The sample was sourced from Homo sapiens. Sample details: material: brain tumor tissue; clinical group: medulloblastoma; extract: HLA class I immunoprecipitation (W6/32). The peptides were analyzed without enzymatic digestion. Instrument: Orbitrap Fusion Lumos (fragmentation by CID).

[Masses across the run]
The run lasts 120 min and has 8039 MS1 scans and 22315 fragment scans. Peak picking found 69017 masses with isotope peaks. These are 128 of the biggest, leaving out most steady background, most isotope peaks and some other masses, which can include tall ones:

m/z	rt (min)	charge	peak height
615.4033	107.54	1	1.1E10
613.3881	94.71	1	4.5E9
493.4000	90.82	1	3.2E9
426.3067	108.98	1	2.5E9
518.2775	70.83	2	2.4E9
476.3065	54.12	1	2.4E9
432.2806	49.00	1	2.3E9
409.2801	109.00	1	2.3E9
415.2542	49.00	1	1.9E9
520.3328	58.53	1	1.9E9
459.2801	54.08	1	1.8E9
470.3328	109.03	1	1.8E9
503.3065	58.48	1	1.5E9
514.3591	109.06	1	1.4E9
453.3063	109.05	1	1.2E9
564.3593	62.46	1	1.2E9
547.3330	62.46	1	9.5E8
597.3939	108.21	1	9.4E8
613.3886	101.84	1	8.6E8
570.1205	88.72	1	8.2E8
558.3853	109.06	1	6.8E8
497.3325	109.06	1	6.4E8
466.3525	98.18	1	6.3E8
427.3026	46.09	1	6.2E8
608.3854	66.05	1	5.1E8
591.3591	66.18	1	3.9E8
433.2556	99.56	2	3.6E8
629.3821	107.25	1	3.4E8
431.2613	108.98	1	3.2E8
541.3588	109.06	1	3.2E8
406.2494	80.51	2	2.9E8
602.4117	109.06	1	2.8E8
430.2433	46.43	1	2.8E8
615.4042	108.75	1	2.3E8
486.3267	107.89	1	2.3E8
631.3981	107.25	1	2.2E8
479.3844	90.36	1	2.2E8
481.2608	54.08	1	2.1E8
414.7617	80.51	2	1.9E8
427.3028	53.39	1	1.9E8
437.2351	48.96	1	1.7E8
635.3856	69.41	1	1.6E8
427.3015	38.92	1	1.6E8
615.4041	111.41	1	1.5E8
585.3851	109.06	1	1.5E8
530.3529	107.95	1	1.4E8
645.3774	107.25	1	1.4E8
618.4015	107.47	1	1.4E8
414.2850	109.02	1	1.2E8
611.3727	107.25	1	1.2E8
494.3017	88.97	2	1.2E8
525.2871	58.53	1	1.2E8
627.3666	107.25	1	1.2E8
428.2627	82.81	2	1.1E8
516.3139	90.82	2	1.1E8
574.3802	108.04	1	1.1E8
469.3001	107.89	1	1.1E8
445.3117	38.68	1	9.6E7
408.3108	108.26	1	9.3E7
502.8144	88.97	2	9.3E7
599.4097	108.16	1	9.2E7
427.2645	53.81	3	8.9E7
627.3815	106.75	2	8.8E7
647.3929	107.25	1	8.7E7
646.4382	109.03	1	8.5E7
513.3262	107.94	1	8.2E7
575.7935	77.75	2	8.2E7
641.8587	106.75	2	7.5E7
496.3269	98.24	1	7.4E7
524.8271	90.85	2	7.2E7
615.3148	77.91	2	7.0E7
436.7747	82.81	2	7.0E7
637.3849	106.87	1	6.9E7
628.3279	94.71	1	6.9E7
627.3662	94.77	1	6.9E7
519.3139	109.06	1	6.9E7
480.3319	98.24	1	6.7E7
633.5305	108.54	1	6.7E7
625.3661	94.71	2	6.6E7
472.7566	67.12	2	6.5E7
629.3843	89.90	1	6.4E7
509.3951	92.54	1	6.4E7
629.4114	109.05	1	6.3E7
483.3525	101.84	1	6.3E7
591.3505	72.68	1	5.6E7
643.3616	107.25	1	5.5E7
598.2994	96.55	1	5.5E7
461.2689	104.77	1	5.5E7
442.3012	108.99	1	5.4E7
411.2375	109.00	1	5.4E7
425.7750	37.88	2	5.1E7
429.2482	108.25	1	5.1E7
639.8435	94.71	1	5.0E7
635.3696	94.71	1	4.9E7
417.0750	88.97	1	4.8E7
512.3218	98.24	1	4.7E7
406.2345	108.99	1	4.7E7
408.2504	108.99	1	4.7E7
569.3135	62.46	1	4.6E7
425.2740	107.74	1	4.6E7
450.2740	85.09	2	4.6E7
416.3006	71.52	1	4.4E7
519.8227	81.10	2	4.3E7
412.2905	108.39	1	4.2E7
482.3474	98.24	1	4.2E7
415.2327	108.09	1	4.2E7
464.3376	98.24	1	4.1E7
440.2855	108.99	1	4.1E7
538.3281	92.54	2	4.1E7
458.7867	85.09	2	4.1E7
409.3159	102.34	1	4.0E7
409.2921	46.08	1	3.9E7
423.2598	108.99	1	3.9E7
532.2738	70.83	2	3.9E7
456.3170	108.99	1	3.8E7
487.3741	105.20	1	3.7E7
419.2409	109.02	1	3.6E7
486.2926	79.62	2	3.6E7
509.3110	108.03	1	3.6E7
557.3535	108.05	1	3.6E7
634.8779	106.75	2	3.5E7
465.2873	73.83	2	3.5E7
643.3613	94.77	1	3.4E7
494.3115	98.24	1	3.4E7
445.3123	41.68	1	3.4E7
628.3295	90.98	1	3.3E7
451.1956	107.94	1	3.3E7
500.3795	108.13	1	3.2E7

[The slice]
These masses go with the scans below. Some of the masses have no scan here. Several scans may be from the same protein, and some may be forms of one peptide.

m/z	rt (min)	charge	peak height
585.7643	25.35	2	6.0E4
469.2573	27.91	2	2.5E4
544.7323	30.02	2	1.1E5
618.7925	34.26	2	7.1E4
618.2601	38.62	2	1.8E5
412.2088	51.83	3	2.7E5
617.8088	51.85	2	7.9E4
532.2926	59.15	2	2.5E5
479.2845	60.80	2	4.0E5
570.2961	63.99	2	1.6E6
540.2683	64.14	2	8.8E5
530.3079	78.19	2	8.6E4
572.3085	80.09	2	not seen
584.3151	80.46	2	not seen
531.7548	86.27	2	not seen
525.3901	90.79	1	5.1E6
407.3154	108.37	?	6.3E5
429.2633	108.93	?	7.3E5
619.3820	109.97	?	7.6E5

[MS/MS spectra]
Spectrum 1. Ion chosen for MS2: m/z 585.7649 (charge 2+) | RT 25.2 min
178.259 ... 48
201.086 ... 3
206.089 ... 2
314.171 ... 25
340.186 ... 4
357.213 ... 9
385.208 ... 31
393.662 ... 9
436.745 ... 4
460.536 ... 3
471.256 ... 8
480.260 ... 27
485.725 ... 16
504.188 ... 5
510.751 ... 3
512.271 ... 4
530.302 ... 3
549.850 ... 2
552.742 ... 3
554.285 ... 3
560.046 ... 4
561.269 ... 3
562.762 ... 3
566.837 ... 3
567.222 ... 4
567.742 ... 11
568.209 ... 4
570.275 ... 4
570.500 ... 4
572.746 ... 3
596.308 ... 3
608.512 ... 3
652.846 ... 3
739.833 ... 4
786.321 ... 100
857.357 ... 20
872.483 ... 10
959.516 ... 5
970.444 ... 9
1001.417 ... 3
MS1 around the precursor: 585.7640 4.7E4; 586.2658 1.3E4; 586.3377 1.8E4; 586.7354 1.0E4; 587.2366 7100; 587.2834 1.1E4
Matches: {"AELAPNASNHM(+15.99)": "very strong, 99%"}
Source protein: Ras-responsive element-binding protein 1 (RREB1, Q92766)
What each peak is:
y4+	504.188
y7+ +PNA	786.321
y7++	393.662
y8+ +A	857.357
y9+ +L	970.444
y9++	485.725
b2+ +AE	201.086
b3+ +L	314.171
b4+ +A	385.208
b6+ +PN	596.308
a4+	357.213

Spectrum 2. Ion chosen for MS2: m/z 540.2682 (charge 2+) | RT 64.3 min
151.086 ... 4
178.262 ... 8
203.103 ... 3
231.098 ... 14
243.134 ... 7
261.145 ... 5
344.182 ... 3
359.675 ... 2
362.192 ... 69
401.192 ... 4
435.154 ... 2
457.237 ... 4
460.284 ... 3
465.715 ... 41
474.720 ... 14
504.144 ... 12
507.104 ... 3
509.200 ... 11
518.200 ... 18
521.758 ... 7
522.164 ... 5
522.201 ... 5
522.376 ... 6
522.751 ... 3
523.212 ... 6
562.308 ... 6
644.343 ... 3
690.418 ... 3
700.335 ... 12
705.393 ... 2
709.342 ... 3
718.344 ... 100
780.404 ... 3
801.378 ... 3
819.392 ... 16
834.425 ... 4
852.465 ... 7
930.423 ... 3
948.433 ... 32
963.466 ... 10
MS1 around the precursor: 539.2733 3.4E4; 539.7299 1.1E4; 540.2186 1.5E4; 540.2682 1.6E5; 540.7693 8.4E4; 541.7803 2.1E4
Matches: {"QEIM(+15.99)SITEL": "very strong, 99%"}
Source protein: Transcription factor NF-E2 45 kDa subunit (NFE2, Q16621)
What each peak is:
y2+ +EL	261.145
y3+ +T	362.192
y5+ +SI	562.308
y6+ +M(+15.99)	709.342
b6+	718.344
b7+ +T	819.392
b8+ +E	948.433
y2-H2O+	243.134
y3-H2O+	344.182
b6-H2O+	700.335
b7-H2O+	801.378
b8-H2O+	930.423
TE-CO internal	203.103
TE internal	231.098

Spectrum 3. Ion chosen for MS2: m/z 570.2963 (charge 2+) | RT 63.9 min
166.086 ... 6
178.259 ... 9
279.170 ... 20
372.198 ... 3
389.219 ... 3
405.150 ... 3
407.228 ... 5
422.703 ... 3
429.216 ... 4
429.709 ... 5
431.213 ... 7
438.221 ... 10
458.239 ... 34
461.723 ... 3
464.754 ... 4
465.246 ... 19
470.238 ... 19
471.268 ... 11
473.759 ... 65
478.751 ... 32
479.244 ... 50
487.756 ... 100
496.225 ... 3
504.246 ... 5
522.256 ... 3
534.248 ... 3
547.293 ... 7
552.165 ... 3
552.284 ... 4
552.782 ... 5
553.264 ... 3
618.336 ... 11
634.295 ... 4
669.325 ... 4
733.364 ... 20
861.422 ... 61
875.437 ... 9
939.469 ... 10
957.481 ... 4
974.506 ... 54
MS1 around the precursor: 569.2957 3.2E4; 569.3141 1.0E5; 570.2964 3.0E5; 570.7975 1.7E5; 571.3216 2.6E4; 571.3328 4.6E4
Matches: {"VTNRFDQLF": "very strong, 99%"}
Source protein: SERPINE1 mRNA-binding protein 1 (SERBP1, Q8NC51)
What each peak is:
y1+ +F	166.086
y2+ +L	279.170
y3+ +Q	407.228
y4+ +D	522.256
y5+ +F	669.325
y7+ +NR	939.469
y7++	470.238
b4+	471.268
b5+ +F	618.336
b6+ +D	733.364
b7+ +Q	861.422
b7++	431.213
b8+ +L	974.506
b8++	487.756
y3-H2O+	389.219
y4-H2O+	504.246
y7-NH3++	461.723
b7-NH3++	422.703
b8-NH3+	957.481
b8-H2O++	478.751
b8-NH3++	479.244
TNR internal	372.198

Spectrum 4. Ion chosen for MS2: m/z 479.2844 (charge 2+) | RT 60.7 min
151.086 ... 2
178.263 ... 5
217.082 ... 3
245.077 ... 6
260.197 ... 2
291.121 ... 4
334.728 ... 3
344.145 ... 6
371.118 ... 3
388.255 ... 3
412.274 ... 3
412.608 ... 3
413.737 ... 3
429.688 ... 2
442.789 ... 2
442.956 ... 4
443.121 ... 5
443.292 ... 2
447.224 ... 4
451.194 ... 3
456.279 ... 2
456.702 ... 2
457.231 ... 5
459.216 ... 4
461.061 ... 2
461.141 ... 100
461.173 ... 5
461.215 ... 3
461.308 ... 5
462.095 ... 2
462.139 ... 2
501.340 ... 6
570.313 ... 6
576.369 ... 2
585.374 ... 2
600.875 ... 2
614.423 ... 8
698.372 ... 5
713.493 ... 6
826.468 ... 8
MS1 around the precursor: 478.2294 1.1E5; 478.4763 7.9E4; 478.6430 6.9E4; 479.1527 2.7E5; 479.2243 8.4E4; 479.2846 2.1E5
Matches: {"DEVLLQKL": "very strong, 99%"}
Source protein: Serine/threonine-protein phosphatase 2A regulatory subunit B'' subunit gamma (PPP2R3C, Q969Q6)
What each peak is:
y2+ +KL	260.197
y3+ +Q	388.255
y4+ +L	501.340
y5+ +L	614.423
y6+ +V	713.493
b2+ +DE	245.077
b3+ +V	344.145
b4+ +L	457.231
b5+ +L	570.313
b6+ +Q	698.372
b7+ +K	826.468
b7++	413.737
a2+	217.082

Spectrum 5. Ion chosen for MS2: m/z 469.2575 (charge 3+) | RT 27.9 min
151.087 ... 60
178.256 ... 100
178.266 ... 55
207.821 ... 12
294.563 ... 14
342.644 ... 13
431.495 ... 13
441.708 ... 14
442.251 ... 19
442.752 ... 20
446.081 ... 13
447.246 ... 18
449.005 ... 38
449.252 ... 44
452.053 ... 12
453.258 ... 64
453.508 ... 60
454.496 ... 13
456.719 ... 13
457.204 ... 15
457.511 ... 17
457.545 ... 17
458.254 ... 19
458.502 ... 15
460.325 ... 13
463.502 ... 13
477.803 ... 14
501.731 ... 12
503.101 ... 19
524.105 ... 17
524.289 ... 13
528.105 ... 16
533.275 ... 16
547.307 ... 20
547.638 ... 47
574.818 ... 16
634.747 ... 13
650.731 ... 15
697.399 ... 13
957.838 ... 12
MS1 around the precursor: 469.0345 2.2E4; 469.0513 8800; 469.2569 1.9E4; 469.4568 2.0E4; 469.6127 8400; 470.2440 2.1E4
Matches: not identified

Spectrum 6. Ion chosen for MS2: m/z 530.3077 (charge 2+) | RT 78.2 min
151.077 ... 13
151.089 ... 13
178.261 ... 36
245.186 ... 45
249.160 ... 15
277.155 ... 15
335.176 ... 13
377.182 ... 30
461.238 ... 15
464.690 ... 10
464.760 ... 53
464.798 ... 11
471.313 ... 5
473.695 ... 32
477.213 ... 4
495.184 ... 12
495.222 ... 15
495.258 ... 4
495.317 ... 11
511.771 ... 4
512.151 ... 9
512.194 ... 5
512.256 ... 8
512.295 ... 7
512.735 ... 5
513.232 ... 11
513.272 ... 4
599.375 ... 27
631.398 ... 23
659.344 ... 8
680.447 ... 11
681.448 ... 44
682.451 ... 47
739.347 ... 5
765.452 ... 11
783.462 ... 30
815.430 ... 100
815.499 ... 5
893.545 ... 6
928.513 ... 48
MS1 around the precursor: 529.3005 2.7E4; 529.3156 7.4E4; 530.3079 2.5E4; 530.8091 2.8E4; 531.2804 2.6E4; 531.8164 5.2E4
Matches: {"IYPSPTGVLI": "very strong, 99%"}
Source protein: Pre-mRNA-processing-splicing factor 8 (PRPF8, Q6P2Q9)
What each peak is:
y2+ +LI	245.186
y6+	599.375
y8+ +PS	783.462
b2+ +IY	277.155
b4+ +PS	461.238
b6+ +PT	659.344
b8+ +GV	815.430
b9+ +L	928.513
y8-H2O+	765.452
a2+	249.160

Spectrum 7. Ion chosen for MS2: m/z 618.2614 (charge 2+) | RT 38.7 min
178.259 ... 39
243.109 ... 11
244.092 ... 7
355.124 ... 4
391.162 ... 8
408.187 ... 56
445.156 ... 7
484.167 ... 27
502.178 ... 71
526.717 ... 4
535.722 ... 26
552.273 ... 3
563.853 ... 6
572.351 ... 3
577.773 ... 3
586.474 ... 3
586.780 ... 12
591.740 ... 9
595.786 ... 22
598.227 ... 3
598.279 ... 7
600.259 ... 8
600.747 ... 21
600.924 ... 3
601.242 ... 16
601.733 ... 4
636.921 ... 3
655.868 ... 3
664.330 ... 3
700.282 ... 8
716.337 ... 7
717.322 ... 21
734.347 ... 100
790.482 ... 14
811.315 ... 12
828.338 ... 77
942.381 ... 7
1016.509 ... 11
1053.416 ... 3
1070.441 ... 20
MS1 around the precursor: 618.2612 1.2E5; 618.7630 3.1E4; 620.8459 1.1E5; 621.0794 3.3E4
Matches: {"EENEPTQNQF": "very strong, 99%"}
Source protein: Armadillo repeat-containing X-linked protein 3 (ARMCX3, Q9UH62)
What each peak is:
y3+ +NQF	408.187
y6+ +PTQ	734.347
b4+	502.178
b6+ +PT	700.282
b7+ +Q	828.338
b8+ +N	942.381
b9+ +Q	1070.441
y3-NH3+	391.162
y6-H2O+	716.337
y6-NH3+	717.322
b3-H2O+	355.124
b4-H2O+	484.167
b7-NH3+	811.315
b9-NH3+	1053.416
QN internal	243.109
EN internal	244.092

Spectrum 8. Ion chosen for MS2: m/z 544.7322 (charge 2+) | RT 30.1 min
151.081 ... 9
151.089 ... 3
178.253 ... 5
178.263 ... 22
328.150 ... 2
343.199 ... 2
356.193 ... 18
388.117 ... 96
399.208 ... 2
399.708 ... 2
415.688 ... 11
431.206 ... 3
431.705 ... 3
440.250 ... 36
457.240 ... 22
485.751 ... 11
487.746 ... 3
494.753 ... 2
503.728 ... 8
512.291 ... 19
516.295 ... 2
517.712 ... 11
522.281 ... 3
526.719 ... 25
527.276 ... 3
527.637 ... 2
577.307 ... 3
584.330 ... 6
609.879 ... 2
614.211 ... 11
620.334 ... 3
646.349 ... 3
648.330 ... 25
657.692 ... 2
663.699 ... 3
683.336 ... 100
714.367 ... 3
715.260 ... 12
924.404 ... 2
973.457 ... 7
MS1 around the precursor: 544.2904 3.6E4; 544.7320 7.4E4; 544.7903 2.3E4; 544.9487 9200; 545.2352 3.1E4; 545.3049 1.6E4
Matches: {"EEM(+15.99)PETSHL": "very strong, 99%"}
Source protein: Serine/threonine-protein phosphatase 4 regulatory subunit 3B (PPP4R3B, Q5MIZ7)
What each peak is:
y3+ +SHL	356.193
y4+ +T	457.240
y6+ +PE	683.336
y7++ +M(+15.99)	415.688
b3-H2O+	388.117
b5-H2O+	614.211
b6-H2O+	715.260
PET internal	328.150
Looks chimeric with: ILM(+15.99)HHPPQV, charge 2, m/z 544.29; its peaks: y3+ 343.199, y4+ 440.250, y5+ 577.307, b5+ 648.330, y6+ 714.367

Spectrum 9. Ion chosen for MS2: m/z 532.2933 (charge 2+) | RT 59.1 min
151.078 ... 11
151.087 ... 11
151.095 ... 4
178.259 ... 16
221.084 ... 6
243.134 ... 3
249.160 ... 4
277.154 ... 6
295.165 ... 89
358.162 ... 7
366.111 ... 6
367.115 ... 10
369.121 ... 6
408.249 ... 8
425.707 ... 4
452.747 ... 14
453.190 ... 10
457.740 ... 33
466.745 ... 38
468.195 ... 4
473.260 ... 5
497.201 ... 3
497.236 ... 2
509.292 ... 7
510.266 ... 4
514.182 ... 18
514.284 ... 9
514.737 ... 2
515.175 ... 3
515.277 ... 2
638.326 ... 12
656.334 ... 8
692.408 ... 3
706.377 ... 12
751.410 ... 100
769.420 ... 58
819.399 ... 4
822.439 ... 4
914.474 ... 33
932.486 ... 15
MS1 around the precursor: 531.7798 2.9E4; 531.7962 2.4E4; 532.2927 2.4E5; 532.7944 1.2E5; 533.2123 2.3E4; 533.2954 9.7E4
Matches: {"EELRGAIYL": "very strong, 99%"}
Source protein: Serine/threonine-protein kinase 24 (STK24, Q9Y6E0)
What each peak is:
y2+ +YL	295.165
y3+ +I	408.249
y6+ +RGA	692.408
b6+	656.334
b7+ +I	769.420
b8+ +Y	932.486
b8++	466.745
y2-H2O+	277.154
b4-H2O+	510.266
b6-H2O+	638.326
b7-H2O+	751.410
b8-H2O+	914.474
b8-H2O++	457.740
EL internal	243.134

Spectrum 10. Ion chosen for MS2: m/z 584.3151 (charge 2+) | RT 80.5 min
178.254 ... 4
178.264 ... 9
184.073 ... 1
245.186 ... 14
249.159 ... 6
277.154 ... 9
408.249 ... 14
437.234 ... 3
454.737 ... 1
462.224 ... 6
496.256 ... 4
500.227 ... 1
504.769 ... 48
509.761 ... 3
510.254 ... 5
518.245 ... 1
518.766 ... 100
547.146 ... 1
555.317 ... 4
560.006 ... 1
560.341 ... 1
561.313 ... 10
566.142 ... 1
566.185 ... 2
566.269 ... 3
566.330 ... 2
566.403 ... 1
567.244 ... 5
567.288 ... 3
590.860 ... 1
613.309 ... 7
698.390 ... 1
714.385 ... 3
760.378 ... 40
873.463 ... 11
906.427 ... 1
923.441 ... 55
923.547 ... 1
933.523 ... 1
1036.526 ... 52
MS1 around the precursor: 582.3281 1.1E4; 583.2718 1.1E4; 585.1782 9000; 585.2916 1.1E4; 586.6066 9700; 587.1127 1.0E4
Matches: {"AYQHLFYLL": "very strong, 99%"}
Source protein: Ras GTPase-activating-like protein IQGAP1 (IQGAP1, P46940) (or a close relative)
What each peak is:
y2+ +LL	245.186
y3+ +Y	408.249
y4+ +F	555.317
y7+ +QHL	933.523
b4+	500.227
b5+ +L	613.309
b6+ +F	760.378
b7+ +Y	923.441
b7++	462.224
b8+ +L	1036.526
b8++	518.766
b8-H2O++	509.761
b8-NH3++	510.254
YL-CO internal	249.159
YL internal	277.154

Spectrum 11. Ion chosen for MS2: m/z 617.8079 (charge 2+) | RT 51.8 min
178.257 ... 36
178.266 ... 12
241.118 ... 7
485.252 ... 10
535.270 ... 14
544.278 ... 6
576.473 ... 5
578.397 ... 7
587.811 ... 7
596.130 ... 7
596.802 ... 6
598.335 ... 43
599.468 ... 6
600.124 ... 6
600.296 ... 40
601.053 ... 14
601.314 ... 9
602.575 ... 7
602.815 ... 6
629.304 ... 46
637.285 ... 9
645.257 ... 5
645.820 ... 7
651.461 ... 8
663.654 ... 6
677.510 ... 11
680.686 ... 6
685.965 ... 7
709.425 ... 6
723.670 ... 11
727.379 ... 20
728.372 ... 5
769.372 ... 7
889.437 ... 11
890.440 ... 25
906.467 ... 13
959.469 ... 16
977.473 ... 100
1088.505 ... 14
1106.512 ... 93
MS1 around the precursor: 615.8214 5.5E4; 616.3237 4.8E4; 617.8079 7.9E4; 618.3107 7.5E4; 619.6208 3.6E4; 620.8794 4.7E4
Matches: {"KESYELRYF": "very strong, 99%"}
Source protein: Large ribosomal subunit protein eL22 (RPL22, P35268)
What each peak is:
y3+ +RYF	485.252
y4+ +L	598.335
y5+ +E	727.379
y6+ +Y	890.440
y7+ +S	977.473
y8+ +E	1106.512
b5+	637.285
b7+ +LR	906.467
b8++ +Y	535.270
y7-H2O+	959.469
y8-H2O+	1088.505
b2-NH3+	241.118
b7-NH3+	889.437

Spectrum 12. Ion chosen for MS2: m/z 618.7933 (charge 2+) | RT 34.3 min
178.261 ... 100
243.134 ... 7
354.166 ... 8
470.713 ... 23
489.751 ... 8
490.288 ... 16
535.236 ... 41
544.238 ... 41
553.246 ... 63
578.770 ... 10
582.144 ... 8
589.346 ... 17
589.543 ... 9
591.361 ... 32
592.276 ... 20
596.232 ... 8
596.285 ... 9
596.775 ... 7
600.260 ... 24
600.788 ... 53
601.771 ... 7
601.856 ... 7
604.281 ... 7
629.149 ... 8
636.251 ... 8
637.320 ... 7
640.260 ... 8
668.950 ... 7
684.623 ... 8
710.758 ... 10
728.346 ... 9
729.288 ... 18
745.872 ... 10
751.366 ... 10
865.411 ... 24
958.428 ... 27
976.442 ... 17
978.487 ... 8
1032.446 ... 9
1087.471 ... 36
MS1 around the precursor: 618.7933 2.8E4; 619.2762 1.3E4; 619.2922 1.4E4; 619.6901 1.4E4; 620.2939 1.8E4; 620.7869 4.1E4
Matches: {"EEINNM(+15.99)KTEL": "very strong, 99%"}
Source protein: Ras GTPase-activating-like protein IQGAP1 (IQGAP1, P46940)
What each peak is:
y4+	490.288
y5+ +M(+15.99)	637.320
y6+ +N	751.366
y7+ +N	865.411
y8+ +I	978.487
y8++	489.751
b5+	600.260
b8+ +M(+15.99)KT	976.442
b9++ +E	553.246
y2-H2O+	243.134
b3-H2O+	354.166
b6-H2O+	729.288
b8-H2O+	958.428
b9-H2O+	1087.471
b9-H2O++	544.238

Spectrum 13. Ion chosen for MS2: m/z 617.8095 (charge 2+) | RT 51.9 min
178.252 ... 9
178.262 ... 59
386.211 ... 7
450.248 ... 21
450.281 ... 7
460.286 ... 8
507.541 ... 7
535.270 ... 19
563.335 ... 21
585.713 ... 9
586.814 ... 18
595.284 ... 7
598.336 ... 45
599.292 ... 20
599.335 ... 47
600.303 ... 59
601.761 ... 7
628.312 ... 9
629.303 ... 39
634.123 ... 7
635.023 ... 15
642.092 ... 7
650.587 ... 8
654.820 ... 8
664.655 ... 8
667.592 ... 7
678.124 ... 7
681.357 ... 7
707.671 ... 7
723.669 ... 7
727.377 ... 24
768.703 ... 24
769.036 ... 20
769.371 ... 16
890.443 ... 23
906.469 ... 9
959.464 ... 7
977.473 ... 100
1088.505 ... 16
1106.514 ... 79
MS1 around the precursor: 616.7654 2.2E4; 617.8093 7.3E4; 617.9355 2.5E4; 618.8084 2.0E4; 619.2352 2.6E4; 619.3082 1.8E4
Same precursor as scan 11 and at about the same time. The peaks in common include that scan's b7+, b8++, y4+, y5+, y6+, y7+ and y8+.
Matches: {"KESYELRYF": "very strong, 99%"}
Source protein: Large ribosomal subunit protein eL22 (RPL22, P35268)
What each peak is:
y4+	598.336
y5+ +E	727.377
y6+ +Y	890.443
y7+ +S	977.473
y8+ +E	1106.514
b7+	906.469
b8++ +Y	535.270
y7-H2O+	959.464
y8-H2O+	1088.505

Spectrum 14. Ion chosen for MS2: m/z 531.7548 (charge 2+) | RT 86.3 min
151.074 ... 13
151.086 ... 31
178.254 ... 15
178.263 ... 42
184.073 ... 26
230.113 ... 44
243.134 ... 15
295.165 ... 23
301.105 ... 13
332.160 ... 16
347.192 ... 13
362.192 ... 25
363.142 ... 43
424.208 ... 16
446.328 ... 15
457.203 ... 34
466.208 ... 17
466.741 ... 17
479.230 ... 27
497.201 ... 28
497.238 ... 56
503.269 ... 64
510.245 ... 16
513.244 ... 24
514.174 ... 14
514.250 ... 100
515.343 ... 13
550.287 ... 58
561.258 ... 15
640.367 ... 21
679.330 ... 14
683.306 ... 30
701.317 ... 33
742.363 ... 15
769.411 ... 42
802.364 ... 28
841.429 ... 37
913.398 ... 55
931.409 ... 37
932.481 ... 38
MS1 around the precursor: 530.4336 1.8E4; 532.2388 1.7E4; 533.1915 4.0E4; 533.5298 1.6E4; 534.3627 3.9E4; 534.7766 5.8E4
Relative to scan 2, this peptide measures about 17.03 Da lighter. The peaks in common include scan 2's y3+. Shifted by that mass: that scan's b6+ to 701.317, b7+ to 802.364, b8+ to 931.409.
Matches: {"(-17.03)-QEIM(+15.99)SITEL": "strong, 90%"}
Source protein: Transcription factor NF-E2 45 kDa subunit (NFE2, Q16621)
What each peak is:
y3+ +TEL	362.192
b6+	701.317
b7+ +T	802.364
b8+ +E	931.409
y2-H2O+	243.134
b6-H2O+	683.306
b8-H2O+	913.398

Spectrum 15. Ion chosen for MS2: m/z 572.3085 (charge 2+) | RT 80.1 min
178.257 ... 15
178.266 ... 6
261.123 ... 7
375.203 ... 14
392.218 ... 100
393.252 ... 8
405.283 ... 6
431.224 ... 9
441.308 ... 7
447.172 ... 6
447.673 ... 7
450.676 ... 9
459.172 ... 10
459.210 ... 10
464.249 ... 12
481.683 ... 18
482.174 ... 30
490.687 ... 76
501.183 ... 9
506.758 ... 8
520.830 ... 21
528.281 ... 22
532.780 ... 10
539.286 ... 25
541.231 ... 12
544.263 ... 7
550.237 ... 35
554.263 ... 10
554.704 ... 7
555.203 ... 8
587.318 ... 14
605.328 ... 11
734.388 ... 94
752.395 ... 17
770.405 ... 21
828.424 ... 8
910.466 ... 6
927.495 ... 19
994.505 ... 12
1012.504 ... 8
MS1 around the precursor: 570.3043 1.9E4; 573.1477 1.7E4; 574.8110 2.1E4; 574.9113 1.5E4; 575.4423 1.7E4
Matches: {"EYKIAFPYL": "strong, 90%"}
Source protein: Pre-mRNA-processing-splicing factor 8 (PRPF8, Q6P2Q9)
What each peak is:
y3+ +PYL	392.218
y4+ +F	539.286
b5+	605.328
b6+ +F	752.395
b8+ +PY	1012.504
b8++	506.758
b5-H2O+	587.318
b6-H2O+	734.388
b8-H2O+	994.505

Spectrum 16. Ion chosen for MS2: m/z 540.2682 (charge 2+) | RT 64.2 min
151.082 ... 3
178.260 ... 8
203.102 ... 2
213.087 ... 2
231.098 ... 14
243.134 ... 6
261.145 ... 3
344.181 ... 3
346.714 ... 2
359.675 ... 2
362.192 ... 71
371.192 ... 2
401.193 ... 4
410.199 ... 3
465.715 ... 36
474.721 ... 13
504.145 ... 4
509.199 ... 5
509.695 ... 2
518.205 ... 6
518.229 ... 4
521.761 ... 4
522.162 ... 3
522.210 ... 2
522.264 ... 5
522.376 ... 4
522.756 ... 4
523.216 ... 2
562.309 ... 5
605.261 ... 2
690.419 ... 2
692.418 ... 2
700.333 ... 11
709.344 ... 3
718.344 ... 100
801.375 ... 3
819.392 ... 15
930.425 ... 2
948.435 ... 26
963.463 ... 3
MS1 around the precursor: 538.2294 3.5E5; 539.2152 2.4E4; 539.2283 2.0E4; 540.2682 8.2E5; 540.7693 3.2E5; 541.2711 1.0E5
Same precursor as scan 2 and at about the same time. Shared peaks include scan 2's b6+, b7+, b8+, y2+, y3+, y5+ and y6+.
Matches: {"QEIM(+15.99)SITEL": "very strong, 99%"}
Source protein: Transcription factor NF-E2 45 kDa subunit (NFE2, Q16621)
What each peak is:
y2+ +EL	261.145
y3+ +T	362.192
y5+ +SI	562.309
y6+ +M(+15.99)	709.344
b3+ +QEI	371.192
b4+ +M(+15.99)	518.229
b5+ +S	605.261
b6+ +I	718.344
b7+ +T	819.392
b8+ +E	948.435
y2-H2O+	243.134
y3-H2O+	344.181
b6-H2O+	700.333
b7-H2O+	801.375
b8-H2O+	930.425
TE-CO internal	203.102
TE-H2O internal	213.087
TE internal	231.098

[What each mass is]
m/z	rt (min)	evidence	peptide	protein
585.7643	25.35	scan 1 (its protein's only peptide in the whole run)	AELAPNASNHM(+15.99)	RREB1 (rests on one peptide)
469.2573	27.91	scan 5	not assigned	-
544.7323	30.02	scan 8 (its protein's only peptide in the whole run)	EEM(+15.99)PETSHL	PPP4R3B (rests on one peptide)
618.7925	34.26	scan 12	EEINNM(+15.99)KTEL	IQGAP1
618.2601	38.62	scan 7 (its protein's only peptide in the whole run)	EENEPTQNQF	ARMCX3 (rests on one peptide)
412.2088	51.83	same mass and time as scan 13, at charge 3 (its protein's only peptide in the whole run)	KESYELRYF	RPL22 (rests on one peptide)
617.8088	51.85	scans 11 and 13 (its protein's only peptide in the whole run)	KESYELRYF	RPL22 (rests on one peptide)
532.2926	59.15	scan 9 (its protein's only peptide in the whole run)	EELRGAIYL	STK24 (rests on one peptide)
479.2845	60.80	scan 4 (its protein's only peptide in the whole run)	DEVLLQKL	PPP2R3C (rests on one peptide)
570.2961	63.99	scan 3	VTNRFDQLF	SERBP1
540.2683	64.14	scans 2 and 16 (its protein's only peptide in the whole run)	QEIM(+15.99)SITEL	NFE2 (rests on one peptide)
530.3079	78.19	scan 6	IYPSPTGVLI	PRPF8
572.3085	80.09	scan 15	EYKIAFPYL	PRPF8
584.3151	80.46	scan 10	AYQHLFYLL	IQGAP1 (or a close relative)
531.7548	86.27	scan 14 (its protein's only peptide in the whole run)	(-17.03)-QEIM(+15.99)SITEL	NFE2 (rests on one peptide)
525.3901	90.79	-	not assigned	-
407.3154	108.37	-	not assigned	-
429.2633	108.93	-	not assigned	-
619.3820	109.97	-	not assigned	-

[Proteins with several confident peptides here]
- Scans 6 and 15: 2 peptides of Pre-mRNA-processing-splicing factor 8 (PRPF8, Q6P2Q9). These scans cover residues 311-319 and 1694-1703 of its 2335 residues.
- Scans 10 and 12: 2 peptides of Ras GTPase-activating-like protein IQGAP1 (IQGAP1, P46940). These scans cover residues 180-189 and 971-979 of its 1657 residues. 1 of the peptides could also come from a close relative.